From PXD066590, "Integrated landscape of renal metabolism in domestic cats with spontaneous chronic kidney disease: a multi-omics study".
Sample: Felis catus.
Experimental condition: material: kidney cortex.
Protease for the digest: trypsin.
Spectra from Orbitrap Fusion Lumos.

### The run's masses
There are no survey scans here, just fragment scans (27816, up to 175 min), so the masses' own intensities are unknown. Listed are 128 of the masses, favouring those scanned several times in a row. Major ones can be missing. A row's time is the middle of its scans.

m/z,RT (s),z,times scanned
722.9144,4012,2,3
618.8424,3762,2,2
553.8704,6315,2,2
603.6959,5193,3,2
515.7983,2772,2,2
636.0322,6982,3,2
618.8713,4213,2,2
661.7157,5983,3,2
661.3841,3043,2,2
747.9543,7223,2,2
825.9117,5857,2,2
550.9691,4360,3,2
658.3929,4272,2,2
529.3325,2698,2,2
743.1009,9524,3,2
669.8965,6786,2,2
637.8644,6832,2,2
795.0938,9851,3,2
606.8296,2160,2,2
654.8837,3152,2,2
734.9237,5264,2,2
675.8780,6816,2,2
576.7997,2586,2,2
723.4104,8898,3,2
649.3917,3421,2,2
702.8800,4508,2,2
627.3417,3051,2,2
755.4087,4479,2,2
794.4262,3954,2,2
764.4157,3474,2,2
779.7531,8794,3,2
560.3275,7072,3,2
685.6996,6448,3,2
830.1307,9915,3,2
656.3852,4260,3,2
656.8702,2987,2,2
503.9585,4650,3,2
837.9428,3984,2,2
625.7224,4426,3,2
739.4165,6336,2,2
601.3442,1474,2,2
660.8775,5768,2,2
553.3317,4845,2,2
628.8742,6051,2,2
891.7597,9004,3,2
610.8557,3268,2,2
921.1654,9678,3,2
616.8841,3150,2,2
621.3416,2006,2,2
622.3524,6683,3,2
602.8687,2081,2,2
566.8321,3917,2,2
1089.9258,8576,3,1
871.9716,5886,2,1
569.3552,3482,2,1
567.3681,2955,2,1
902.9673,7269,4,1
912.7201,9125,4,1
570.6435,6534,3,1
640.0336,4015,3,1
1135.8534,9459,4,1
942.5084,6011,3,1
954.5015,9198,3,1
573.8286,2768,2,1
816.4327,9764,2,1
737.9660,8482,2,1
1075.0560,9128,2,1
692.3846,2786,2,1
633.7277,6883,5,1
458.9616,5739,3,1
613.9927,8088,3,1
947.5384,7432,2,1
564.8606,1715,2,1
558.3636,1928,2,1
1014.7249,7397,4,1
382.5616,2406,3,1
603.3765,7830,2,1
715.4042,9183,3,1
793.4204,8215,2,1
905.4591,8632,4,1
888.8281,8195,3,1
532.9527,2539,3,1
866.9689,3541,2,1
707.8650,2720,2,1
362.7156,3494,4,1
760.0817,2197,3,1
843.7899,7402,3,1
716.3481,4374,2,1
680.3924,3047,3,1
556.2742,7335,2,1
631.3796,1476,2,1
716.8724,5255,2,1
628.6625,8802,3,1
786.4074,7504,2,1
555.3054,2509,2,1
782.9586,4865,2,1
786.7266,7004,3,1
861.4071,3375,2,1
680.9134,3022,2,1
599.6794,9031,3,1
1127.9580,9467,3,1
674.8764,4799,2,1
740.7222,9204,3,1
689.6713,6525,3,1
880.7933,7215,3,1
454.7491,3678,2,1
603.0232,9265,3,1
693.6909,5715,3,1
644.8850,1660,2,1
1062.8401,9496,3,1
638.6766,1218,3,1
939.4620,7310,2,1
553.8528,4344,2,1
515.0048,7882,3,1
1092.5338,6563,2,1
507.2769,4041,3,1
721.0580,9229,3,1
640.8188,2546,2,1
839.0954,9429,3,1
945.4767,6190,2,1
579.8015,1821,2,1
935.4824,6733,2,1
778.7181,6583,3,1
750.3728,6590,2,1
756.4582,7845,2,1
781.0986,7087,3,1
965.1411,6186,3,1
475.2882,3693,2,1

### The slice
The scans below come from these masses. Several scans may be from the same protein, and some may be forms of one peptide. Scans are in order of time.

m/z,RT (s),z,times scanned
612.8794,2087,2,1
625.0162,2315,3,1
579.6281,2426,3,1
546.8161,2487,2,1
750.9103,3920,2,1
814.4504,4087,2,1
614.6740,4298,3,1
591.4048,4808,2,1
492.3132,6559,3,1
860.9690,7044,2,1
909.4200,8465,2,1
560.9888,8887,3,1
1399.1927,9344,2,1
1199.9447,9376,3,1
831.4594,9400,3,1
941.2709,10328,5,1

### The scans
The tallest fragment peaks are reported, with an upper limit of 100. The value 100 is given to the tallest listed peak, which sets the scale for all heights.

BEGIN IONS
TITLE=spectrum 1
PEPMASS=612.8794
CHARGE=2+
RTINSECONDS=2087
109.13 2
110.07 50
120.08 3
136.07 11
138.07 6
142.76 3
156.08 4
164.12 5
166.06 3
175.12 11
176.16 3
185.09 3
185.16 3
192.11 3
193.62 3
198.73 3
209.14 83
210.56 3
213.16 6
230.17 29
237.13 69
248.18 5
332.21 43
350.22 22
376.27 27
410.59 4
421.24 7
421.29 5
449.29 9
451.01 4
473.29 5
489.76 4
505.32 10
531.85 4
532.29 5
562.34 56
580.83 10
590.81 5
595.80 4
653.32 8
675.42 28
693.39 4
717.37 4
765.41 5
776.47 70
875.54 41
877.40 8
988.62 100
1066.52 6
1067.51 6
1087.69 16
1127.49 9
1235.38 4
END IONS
Match: HVLVTLGEK(tmt) (very strong)
Peaks accounted for: y7 (988.62) | a2 (209.14) | y5 (776.47) | b2 (237.13) | y3 (562.34) | imm(H) (110.07) | y6 (875.54) | cleaved tag (230.17) | y4 (675.42) | y1 (376.27) | b3 (350.22) | y8 (1087.69) | y2 (505.32) | b4 (449.29) | int. VL (213.16) | a4 (421.29) | int. VL-CO (185.16)

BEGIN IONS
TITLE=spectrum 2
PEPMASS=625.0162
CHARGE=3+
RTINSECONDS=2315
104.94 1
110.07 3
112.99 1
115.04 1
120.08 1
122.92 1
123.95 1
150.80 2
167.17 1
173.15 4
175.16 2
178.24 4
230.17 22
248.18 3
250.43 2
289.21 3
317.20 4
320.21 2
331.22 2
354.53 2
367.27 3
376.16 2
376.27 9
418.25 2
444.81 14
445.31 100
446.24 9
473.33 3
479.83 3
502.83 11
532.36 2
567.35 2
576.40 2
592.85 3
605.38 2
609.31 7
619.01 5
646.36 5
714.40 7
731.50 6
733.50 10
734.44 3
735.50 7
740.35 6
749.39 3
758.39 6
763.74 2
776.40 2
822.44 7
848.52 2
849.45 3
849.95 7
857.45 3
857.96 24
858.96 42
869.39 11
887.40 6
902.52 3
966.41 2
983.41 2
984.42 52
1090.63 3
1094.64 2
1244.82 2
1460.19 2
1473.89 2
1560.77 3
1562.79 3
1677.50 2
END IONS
Match: (tmt)-SEYMEN(deam)GVK(tmt)K(tmt) (very strong)
Peaks accounted for: y4^2+ (445.31) | b6 (984.42) | cleaved tag (230.17) | y5^2+ (502.83) | b5 (869.39) | b2 (446.24) | y1 (376.27) | y8^2+ (714.40) | b3 (609.31) | b4 (740.35) | p-H2O^3+ (619.01) | b1 (317.20) | y2^2+ (367.27) | a1 (289.21) | b9^2+ (749.39) | b6-H2O (966.41) | y6^2+ (567.35) | a2 (418.25)

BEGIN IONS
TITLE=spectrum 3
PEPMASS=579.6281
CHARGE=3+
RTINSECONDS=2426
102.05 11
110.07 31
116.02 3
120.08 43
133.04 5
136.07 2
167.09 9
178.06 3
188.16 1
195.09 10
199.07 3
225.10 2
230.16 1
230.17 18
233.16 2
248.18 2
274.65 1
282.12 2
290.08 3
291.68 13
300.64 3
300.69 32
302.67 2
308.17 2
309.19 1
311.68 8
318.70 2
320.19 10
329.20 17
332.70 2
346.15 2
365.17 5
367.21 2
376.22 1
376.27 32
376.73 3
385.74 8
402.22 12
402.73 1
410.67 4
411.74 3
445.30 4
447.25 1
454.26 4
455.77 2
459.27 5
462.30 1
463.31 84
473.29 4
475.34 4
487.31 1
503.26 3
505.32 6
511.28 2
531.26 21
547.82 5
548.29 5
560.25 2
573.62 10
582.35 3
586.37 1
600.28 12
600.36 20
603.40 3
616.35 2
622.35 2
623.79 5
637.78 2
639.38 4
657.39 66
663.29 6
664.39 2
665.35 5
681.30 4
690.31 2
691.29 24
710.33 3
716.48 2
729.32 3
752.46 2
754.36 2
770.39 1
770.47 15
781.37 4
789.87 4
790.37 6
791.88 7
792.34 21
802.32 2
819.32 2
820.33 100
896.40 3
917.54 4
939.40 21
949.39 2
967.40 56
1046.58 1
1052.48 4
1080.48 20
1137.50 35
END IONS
Match: (tmt)-GDEC(cam)EFLGHSK(tmt) (very strong)
Peaks accounted for: b5 (820.33) | y2 (463.31) | y4 (657.39) | b6 (967.40) | imm(F) (120.08) | b8 (1137.50) | y1 (376.27) | y3^2+ (300.69) | imm(H) (110.07) | b4 (691.29) | b3 (531.26) | a6 (939.40) | a5 (792.34) | y3 (600.36) | b7 (1080.48) | cleaved tag (230.17) | y4^2+ (329.20) | y5 (770.47) | y3-H2O^2+ (291.68) | b2 (402.22) | imm(E) (102.05) | p-H2O^3+ (573.62) | int. GH (195.09) | y4-H2O^2+ (320.19) | int. GH-CO (167.09) | y5^2+ (385.74) | a4 (663.29) | imm(C(cam)) (133.04) | y6^2+ (459.27) | b10^2+ (681.30) | a7 (1052.48) | y4-H2O (639.38) | y2-H2O (445.30) | y6 (917.54) | a3 (503.26) | int. EC(cam) (290.08) | y3-H2O (582.35) | y5-H2O^2+ (376.73) | int. LGH (308.17) | b9^2+ (637.78) | b6-H2O (949.39) | y5-H2O (752.46) | int. HS (225.10) | int. GHS (282.12) | b5-H2O (802.32) | y7 (1046.58)

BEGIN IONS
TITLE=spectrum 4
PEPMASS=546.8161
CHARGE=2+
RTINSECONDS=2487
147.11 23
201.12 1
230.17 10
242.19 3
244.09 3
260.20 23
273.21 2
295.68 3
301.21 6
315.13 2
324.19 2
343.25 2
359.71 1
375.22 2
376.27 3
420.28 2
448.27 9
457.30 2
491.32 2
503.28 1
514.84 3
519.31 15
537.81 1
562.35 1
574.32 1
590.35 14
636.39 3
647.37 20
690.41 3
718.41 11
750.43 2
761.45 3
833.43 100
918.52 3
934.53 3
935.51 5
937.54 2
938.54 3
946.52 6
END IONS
Match: (tmt)-AFEILDR (very weak)
Peaks accounted for: cleaved tag (230.17) | b2 (448.27) | b1 (301.21) | b6 (918.52) | b4 (690.41) | a2 (420.28) | a1 (273.21) | p-H2O^2+ (537.81)

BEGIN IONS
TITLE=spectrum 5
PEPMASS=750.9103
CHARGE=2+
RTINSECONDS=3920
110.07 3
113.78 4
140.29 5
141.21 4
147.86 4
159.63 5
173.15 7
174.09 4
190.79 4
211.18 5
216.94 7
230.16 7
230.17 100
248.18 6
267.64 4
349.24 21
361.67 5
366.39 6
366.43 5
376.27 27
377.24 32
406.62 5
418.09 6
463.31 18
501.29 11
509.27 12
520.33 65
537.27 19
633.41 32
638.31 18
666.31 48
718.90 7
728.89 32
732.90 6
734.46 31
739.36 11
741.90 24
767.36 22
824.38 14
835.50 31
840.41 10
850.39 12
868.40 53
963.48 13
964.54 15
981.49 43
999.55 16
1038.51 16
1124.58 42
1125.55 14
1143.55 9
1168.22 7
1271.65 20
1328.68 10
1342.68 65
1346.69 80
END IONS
Match: (tmt)-FC(cam)ETTIGSK(tmt) (very strong)
Peaks accounted for: cleaved tag (230.17) | y3 (520.33) | b5 (868.40) | b3 (666.31) | b6 (981.49) | y8 (1124.58) | b1 (377.24) | y4 (633.41) | y5 (734.46) | y6 (835.50) | y1 (376.27) | p-H2O^2+ (741.90) | b4 (767.36) | a1 (349.24) | b2 (537.27) | y2 (463.31) | a3 (638.31) | b7 (1038.51) | y7 (964.54) | b6-H2O (963.48) | a2 (509.27) | b5-H2O (850.39) | a4 (739.36) | a5 (840.41)

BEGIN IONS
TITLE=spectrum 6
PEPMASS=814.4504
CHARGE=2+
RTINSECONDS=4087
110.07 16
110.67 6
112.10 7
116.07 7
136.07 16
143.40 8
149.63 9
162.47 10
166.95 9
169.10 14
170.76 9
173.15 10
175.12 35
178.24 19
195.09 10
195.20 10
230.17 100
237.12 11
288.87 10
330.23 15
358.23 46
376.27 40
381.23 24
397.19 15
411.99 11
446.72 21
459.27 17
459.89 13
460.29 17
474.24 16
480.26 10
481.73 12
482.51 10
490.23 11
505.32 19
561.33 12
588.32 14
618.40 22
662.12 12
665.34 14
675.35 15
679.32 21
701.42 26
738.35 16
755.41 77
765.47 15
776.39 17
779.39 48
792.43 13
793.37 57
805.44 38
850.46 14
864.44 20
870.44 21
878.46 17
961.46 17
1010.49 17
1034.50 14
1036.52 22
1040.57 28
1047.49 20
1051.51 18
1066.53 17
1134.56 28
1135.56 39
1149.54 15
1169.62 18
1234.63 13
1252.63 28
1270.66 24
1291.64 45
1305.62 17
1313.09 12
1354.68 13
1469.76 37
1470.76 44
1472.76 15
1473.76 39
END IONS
Match: (tmt)-QTESTSFLEK(tmt) (very strong)
Peaks accounted for: cleaved tag (230.17) | b1 (358.23) | y1 (376.27) | p-H2O^2+ (805.44) | y7 (1040.57) | b9 (1252.63) | y9 (1270.66) | y3 (618.40) | y2 (505.32) | y8 (1169.62) | b5 (776.39) | b2 (459.27) | b7 (1010.49) | a1 (330.23) | y4 (765.47) | b4 (675.35) | b3 (588.32)

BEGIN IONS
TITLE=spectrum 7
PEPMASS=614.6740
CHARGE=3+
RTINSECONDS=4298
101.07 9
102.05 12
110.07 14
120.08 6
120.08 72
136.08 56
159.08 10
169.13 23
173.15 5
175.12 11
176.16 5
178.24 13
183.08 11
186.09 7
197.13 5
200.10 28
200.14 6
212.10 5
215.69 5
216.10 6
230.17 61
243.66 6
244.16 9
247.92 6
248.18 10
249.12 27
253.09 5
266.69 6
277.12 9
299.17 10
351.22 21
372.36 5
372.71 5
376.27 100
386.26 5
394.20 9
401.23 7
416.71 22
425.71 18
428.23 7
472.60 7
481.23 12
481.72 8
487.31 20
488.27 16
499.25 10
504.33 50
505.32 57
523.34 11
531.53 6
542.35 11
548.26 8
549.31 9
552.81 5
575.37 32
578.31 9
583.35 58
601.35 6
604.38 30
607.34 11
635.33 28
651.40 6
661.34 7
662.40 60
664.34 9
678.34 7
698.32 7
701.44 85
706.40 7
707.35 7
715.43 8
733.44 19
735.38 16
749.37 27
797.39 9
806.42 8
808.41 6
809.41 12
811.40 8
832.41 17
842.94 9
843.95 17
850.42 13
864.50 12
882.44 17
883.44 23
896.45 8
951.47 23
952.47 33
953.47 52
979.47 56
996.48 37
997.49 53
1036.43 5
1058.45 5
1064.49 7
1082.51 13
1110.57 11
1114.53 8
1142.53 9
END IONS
Match: AQVIHDAFNLASAQK(tmt) (very strong)
Peaks accounted for: y1 (376.27) | imm(F) (120.08) | cleaved tag (230.17) | y4 (662.40) | b9-NH3 (979.47) | y2 (504.33) | b9 (996.48) | y3 (575.37) | b2 (200.10) | y2-NH3 (487.31) | y5 (733.44) | b8 (882.44) | b7 (735.38) | imm(H) (110.07) | b2-NH3 (183.08) | b3 (299.17) | y2-NH3^2+ (244.16) | b6 (664.34) | imm(Q) (101.07) | b5 (549.31) | y5-H2O (715.43)

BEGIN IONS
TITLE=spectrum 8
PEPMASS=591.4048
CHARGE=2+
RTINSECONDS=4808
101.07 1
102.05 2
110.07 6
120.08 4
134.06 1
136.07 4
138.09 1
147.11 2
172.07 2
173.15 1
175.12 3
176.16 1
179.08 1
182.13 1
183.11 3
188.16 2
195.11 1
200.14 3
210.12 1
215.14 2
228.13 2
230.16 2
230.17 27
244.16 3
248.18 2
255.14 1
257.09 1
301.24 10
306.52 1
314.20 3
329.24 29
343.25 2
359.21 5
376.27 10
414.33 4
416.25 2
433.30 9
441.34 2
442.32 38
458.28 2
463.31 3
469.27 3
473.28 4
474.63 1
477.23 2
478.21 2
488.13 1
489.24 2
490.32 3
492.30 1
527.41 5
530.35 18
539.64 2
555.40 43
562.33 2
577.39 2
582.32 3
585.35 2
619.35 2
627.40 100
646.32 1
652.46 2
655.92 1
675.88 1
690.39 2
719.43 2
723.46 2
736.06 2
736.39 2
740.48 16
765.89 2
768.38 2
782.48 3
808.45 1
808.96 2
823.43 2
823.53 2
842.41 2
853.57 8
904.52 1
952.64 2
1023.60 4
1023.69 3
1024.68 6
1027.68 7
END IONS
Match: (tmt)-VILPPGK(tmt) (very strong)
Peaks accounted for: y4 (627.40) | b3 (555.40) | b2 (442.32) | b1 (329.24) | cleaved tag (230.17) | y3 (530.35) | y5 (740.48) | a1 (301.24) | y1 (376.27) | y2 (433.30) | y6 (853.57) | a3 (527.41) | a2 (414.33) | y4^2+ (314.20) | b4 (652.46) | y5-NH3 (723.46) | int. PP (195.11)

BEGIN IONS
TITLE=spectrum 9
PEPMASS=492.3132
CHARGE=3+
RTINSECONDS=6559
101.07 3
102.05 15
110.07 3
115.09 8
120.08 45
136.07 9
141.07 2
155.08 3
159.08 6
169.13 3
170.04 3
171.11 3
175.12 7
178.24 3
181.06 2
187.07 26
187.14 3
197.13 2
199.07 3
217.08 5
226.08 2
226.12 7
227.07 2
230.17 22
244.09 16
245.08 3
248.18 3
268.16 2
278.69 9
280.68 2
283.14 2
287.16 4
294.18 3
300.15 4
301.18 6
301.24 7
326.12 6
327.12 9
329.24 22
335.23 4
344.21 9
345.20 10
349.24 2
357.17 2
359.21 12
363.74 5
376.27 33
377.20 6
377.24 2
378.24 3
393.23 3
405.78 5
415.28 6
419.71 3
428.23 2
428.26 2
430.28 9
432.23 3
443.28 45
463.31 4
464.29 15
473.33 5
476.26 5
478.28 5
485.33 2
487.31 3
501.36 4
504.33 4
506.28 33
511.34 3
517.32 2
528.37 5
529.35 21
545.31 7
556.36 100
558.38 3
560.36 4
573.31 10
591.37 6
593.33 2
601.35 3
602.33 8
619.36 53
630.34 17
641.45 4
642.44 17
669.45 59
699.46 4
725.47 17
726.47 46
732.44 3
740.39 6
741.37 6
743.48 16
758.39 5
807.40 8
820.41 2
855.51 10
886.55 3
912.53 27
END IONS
Match: (tmt)-VTVLTLQDK(tmt) (strong); or (tmt)-VTVLTLDQK(tmt) (very weak)
The order of two neighbouring residues is in doubt.
Fragments explained for the leading candidate: y3 (619.36) | y1 (376.27) | cleaved tag (230.17) | b1 (329.24) | b3 (529.35) | b5-H2O (725.47) | b4 (642.44) | b5 (743.48) | b2 (430.28) | y3-NH3 (602.33) | a1 (301.24) | y3-H2O^2+ (301.18) | a3 (501.36) | y4 (732.44) | imm(Q) (101.07) | y3-H2O (601.35) | b3-H2O (511.34) | int. LQD (357.17)
Another precursor seems to contribute: (tmt)-EFLPQGPVAMR, 3+, precursor 491.94. Ions: y1 (175.12) | y3 (377.20) | y4 (476.26) | b2 (506.28) | y5 (573.31) | y6 (630.34) | y7 (758.39)

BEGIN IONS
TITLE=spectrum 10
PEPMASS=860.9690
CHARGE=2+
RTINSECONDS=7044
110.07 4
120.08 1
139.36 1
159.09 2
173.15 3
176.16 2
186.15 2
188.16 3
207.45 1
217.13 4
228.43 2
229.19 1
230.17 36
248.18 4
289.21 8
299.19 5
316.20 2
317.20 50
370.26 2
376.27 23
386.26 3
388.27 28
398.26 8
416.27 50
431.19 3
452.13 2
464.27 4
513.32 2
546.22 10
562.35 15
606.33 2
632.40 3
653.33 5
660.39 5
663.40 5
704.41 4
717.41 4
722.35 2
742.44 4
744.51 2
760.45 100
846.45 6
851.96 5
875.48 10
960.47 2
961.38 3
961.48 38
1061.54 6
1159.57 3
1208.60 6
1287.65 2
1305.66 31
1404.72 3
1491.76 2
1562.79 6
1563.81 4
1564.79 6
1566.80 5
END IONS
Match: (tmt)-SVPFGEDPTWK(tmt) (very strong)
Peaks accounted for: y4 (760.45) | b2 (416.27) | b1 (317.20) | b7 (961.48) | cleaved tag (230.17) | y9 (1305.66) | a2 (388.27) | y1 (376.27) | y2 (562.35) | int. PFGED (546.22) | y5 (875.48) | a1 (289.21) | b2-H2O (398.26) | b6 (846.45) | y7 (1061.54) | y8 (1208.60) | b4 (660.39) | p-H2O^2+ (851.96) | y3 (663.40) | y9^2+ (653.33) | b5 (717.41) | y4-H2O (742.44) | b9 (1159.57) | int. PFGE (431.19) | a4 (632.40) | y10 (1404.72) | y9-H2O (1287.65) | b3 (513.32) | imm(W) (159.09) | imm(F) (120.08)

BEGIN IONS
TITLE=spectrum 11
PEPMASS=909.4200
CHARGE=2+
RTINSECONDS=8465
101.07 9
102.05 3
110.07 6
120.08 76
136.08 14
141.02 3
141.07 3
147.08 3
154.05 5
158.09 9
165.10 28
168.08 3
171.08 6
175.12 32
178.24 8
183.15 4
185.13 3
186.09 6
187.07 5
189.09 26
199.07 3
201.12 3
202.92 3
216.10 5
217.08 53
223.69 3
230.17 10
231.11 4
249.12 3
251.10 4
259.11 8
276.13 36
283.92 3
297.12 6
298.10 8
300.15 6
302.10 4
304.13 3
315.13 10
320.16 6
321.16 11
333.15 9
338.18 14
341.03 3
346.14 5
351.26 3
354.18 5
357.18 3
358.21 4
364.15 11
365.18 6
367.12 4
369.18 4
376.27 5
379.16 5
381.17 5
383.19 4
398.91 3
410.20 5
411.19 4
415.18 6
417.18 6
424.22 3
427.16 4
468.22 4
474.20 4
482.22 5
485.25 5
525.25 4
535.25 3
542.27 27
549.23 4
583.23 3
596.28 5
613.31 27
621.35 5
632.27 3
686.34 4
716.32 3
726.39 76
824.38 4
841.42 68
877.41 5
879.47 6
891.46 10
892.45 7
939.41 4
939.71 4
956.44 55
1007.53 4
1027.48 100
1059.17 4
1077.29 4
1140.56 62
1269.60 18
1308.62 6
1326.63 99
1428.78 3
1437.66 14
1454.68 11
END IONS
Match: SEFQGELADDLAGFYR (very strong)
Peaks accounted for: y9 (1027.48) | y12 (1326.63) | imm(F) (120.08) | y6 (726.39) | y7 (841.42) | y10 (1140.56) | y8 (956.44) | b2 (217.08) | int. FQ (276.13) | y1 (175.12) | y5 (613.31) | y4 (542.27) | a2 (189.09) | y11 (1269.60) | imm(Y) (136.08) | y2 (338.18) | y13-NH3 (1437.66) | y2-NH3 (321.16) | b3 (364.15) | y13 (1454.68) | int. QGE (315.13) | imm(Q) (101.07) | int. FQG (333.15) | y1-NH3 (158.09) | int. LADD (415.18) | int. QG (186.09) | y12-H2O (1308.62) | int. QGE-H2O (297.12) | int. GEL (300.15) | b3-H2O (346.14) | int. GE (187.07) | y5-NH3 (596.28) | y3 (485.25) | y3-NH3 (468.22) | y4-NH3 (525.25) | b4-H2O (474.20) | b5 (549.23) | y8-NH3 (939.41) | y7-NH3 (824.38) | int. ADD (302.10) | imm(E) (102.05) | int. LA (185.13) | b2-H2O (199.07) | int. DLAG (357.18)

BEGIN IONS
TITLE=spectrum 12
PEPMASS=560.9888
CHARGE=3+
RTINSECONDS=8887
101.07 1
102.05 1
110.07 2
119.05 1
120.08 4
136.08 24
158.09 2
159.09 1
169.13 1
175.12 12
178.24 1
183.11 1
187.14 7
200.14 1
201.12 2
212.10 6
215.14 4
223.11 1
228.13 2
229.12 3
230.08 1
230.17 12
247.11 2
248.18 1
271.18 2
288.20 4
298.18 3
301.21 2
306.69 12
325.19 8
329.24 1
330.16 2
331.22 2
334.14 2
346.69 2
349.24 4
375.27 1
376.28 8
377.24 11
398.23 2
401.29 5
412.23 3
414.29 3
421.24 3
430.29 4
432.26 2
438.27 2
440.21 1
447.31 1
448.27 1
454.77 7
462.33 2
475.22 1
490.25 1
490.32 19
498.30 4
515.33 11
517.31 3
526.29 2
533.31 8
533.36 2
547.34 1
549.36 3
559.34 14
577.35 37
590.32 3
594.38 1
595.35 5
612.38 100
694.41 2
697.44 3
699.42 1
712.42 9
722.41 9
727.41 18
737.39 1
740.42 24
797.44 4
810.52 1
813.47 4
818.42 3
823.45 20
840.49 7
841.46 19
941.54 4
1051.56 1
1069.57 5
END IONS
Match: (tmt)-FLSYTLDPNLIR (very strong)
Peaks accounted for: y5 (612.38) | b3 (577.35) | b4 (740.42) | imm(Y) (136.08) | b5-H2O (823.45) | b5 (841.46) | b2 (490.32) | y6 (727.41) | b3-H2O (559.34) | y1 (175.12) | y5^2+ (306.69) | cleaved tag (230.17) | y4 (515.33) | b1 (377.24) | b4-H2O (722.41) | a4 (712.42) | int. PNL (325.19) | int. TL-CO (187.14) | y7 (840.49) | int. PN (212.10) | b7 (1069.57) | y5-NH3 (595.35) | y3 (401.29) | y2 (288.20) | a5 (813.47) | int. TL (215.14) | imm(F) (120.08) | y8 (941.54) | y4-NH3 (498.30) | a1 (349.24) | int. LD (229.12) | a3 (549.36) | y5-NH3^2+ (298.18) | a2 (462.33) | int. NL (228.13) | int. PNLI (438.27) | y1-NH3 (158.09) | y2-NH3 (271.18) | int. LS (201.12) | int. TLD (330.16) | int. NL-CO (200.14) | b7-H2O (1051.56) | int. LDPN (440.21) | int. LS-H2O (183.11)

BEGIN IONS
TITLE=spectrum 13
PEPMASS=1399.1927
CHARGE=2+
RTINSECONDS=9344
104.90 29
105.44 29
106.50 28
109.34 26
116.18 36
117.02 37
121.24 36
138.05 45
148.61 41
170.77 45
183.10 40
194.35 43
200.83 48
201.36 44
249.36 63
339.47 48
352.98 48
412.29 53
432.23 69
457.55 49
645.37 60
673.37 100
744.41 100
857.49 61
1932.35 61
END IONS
Match: (tmt)-SDQIALPDFNAGAMENWGLVTYR (weak)
Peaks accounted for: b5 (744.41) | b4 (673.37) | b2 (432.23) | b6 (857.49)

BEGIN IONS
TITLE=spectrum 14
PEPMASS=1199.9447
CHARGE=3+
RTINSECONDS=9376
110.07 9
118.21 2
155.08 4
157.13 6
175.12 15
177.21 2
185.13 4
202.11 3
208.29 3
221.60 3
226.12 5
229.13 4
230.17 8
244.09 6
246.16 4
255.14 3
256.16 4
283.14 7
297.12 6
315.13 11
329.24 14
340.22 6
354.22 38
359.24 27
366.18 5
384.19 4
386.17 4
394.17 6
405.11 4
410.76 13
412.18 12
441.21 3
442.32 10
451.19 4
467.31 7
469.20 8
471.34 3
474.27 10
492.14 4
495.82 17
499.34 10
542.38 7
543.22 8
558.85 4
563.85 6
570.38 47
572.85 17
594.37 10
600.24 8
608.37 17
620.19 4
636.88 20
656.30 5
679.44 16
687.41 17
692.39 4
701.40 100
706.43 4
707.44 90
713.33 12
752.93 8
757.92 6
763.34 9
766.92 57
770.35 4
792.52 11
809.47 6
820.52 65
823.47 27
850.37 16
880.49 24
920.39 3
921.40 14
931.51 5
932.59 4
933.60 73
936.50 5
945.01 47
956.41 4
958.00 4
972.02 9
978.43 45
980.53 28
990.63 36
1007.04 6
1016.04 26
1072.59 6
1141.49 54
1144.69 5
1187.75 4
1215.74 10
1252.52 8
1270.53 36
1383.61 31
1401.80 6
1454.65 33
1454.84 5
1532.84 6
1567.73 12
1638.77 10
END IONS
Match: (tmt)-VLGAHILGPGAGEMINEAALALEYGASC(cam)EDIAR (very strong)
Peaks accounted for: b13^2+ (701.40) | b5 (707.44) | b7 (933.60) | b6 (820.52) | b14^2+ (766.92) | y10 (1141.49) | b4 (570.38) | b17^2+ (945.01) | y9 (978.43) | b5^2+ (354.22) | b8 (990.63) | y11 (1270.53) | y13 (1454.65) | y12 (1383.61) | b18^2+ (980.53) | y3 (359.24) | b15^2+ (823.47) | b19^2+ (1016.04) | b16^2+ (880.49) | b12^2+ (636.88) | b10^2+ (572.85) | b11^2+ (608.37) | b8^2+ (495.82) | y7 (850.37) | a5 (679.44) | y1 (175.12) | b1 (329.24) | y8 (921.40) | b6^2+ (410.76) | y14 (1567.73) | int. PGAGE (412.18) | a6 (792.52) | int. NEA (315.13) | y15 (1638.77) | b3 (499.34) | b11 (1215.74) | b2 (442.32) | y4 (474.27) | imm(H) (110.07) | y6 (763.34) | b18-NH3^2+ (972.02) | int. PGAGEM (543.22) | y11-H2O (1252.52) | cleaved tag (230.17) | a4 (542.38) | b7^2+ (467.31) | int. GPGA (283.14) | int. NE (244.09) | b10-H2O^2+ (563.85) | b19-H2O^2+ (1007.04) | b13 (1401.80) | int. NEA-H2O (297.12) | b20^2+ (1072.59) | int. AL-CO (157.13) | b14 (1532.84) | b14-H2O^2+ (757.92) | b10 (1144.69) | int. PGA (226.12) | b13-H2O^2+ (692.39) | int. AAL (256.16) | int. NEAA (386.17) | y2 (246.16) | int. SC(cam)ED (492.14) | int. AL (185.13) | a11 (1187.75) | int. GP (155.08) | y2-NH3 (229.13) | int. C(cam)ED (405.11)

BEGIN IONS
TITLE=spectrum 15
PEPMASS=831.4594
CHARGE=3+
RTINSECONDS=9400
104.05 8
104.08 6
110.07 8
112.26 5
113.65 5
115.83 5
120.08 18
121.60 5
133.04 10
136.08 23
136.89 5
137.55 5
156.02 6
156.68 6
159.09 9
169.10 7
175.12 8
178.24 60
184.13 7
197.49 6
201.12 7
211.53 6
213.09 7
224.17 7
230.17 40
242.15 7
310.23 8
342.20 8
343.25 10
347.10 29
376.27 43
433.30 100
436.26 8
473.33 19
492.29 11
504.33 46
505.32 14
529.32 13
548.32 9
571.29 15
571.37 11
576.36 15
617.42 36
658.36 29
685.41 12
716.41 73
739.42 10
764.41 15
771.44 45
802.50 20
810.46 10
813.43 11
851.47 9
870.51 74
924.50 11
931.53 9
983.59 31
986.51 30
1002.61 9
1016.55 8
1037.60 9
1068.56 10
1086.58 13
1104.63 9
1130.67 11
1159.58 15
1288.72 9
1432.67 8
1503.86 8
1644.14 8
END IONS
Match: (tmt)-DEIALVLFGTDGTENALAGK(tmt) (very strong)
Peaks accounted for: y2 (433.30) | b6 (870.51) | y3 (504.33) | b5 (771.44) | y1 (376.27) | cleaved tag (230.17) | y4 (617.42) | b7 (983.59) | b4 (658.36) | y6 (802.50) | imm(F) (120.08) | b8 (1130.67) | b10 (1288.72) | y7 (931.53) | int. LAG (242.15)

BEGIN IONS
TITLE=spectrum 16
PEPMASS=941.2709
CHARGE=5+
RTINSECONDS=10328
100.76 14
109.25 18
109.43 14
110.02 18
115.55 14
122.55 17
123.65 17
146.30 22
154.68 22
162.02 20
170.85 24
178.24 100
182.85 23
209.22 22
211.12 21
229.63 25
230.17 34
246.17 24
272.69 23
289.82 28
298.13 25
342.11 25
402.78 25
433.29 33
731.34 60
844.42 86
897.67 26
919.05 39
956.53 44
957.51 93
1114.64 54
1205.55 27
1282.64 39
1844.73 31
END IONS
Match: (tmt)-AEDEGIIC(cam)VEGMAGGAVHIDYNC(cam)VPSVIYTHPEVAWVGK(tmt) picked at isotope +1 (weak)
Peaks accounted for: b7 (957.51) | b6 (844.42) | b5 (731.34) | y8 (1114.64) | y15^2+ (956.53) | cleaved tag (230.17) | y2 (433.29)

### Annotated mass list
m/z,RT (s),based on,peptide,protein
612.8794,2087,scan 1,HVLVTLGEK(tmt),MYL6B
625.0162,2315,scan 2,(tmt)-SEYMEN(deam)GVK(tmt)K(tmt),ANPEP
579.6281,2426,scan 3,(tmt)-GDEC(cam)EFLGHSK(tmt),TUFM
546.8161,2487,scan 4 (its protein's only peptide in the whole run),(tmt)-AFEILDR (only a guess),"KIF16B, if the peptide is right (rests on one peptide)"
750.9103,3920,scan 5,(tmt)-FC(cam)ETTIGSK(tmt),GPD1L
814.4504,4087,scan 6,(tmt)-QTESTSFLEK(tmt),PSMA6
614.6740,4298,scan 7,AQVIHDAFNLASAQK(tmt),ANPEP
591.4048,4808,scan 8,(tmt)-VILPPGK(tmt),TUFM
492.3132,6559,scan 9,(tmt)-VTVLTLQDK(tmt),UBA2
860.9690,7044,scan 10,(tmt)-SVPFGEDPTWK(tmt),ANPEP
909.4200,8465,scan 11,SEFQGELADDLAGFYR,ANPEP
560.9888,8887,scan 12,(tmt)-FLSYTLDPNLIR,ANPEP
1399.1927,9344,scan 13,(tmt)-SDQIALPDFNAGAMENWGLVTYR (uncertain),"ANPEP, if the peptide is right"
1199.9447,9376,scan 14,(tmt)-VLGAHILGPGAGEMINEAALALEYGASC(cam)EDIAR,DLD
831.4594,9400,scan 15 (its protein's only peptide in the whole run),(tmt)-DEIALVLFGTDGTENALAGK(tmt),XRCC5 (rests on one peptide)
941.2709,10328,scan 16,(tmt)-AEDEGIIC(cam)VEGMAGGAVHIDYNC(cam)VPSVIYTHPEVAWVGK(tmt) picked at isotope +1 (uncertain),"DLD, if the peptide is right"

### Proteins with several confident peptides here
- Scans 2, 7, 10, 11 and 12: 5 peptides of Aminopeptidase N (ANPEP, P79171). These scans cover residues 179-204, 254-264, 660-674 and 845-856 of its 967 residues. Scan 13 may belong here too.
- Scans 3 and 8: 2 peptides of Elongation factor Tu (TUFM, A0ABI7Z494). These scans cover residues 558-568 and 660-666 of its 723 residues.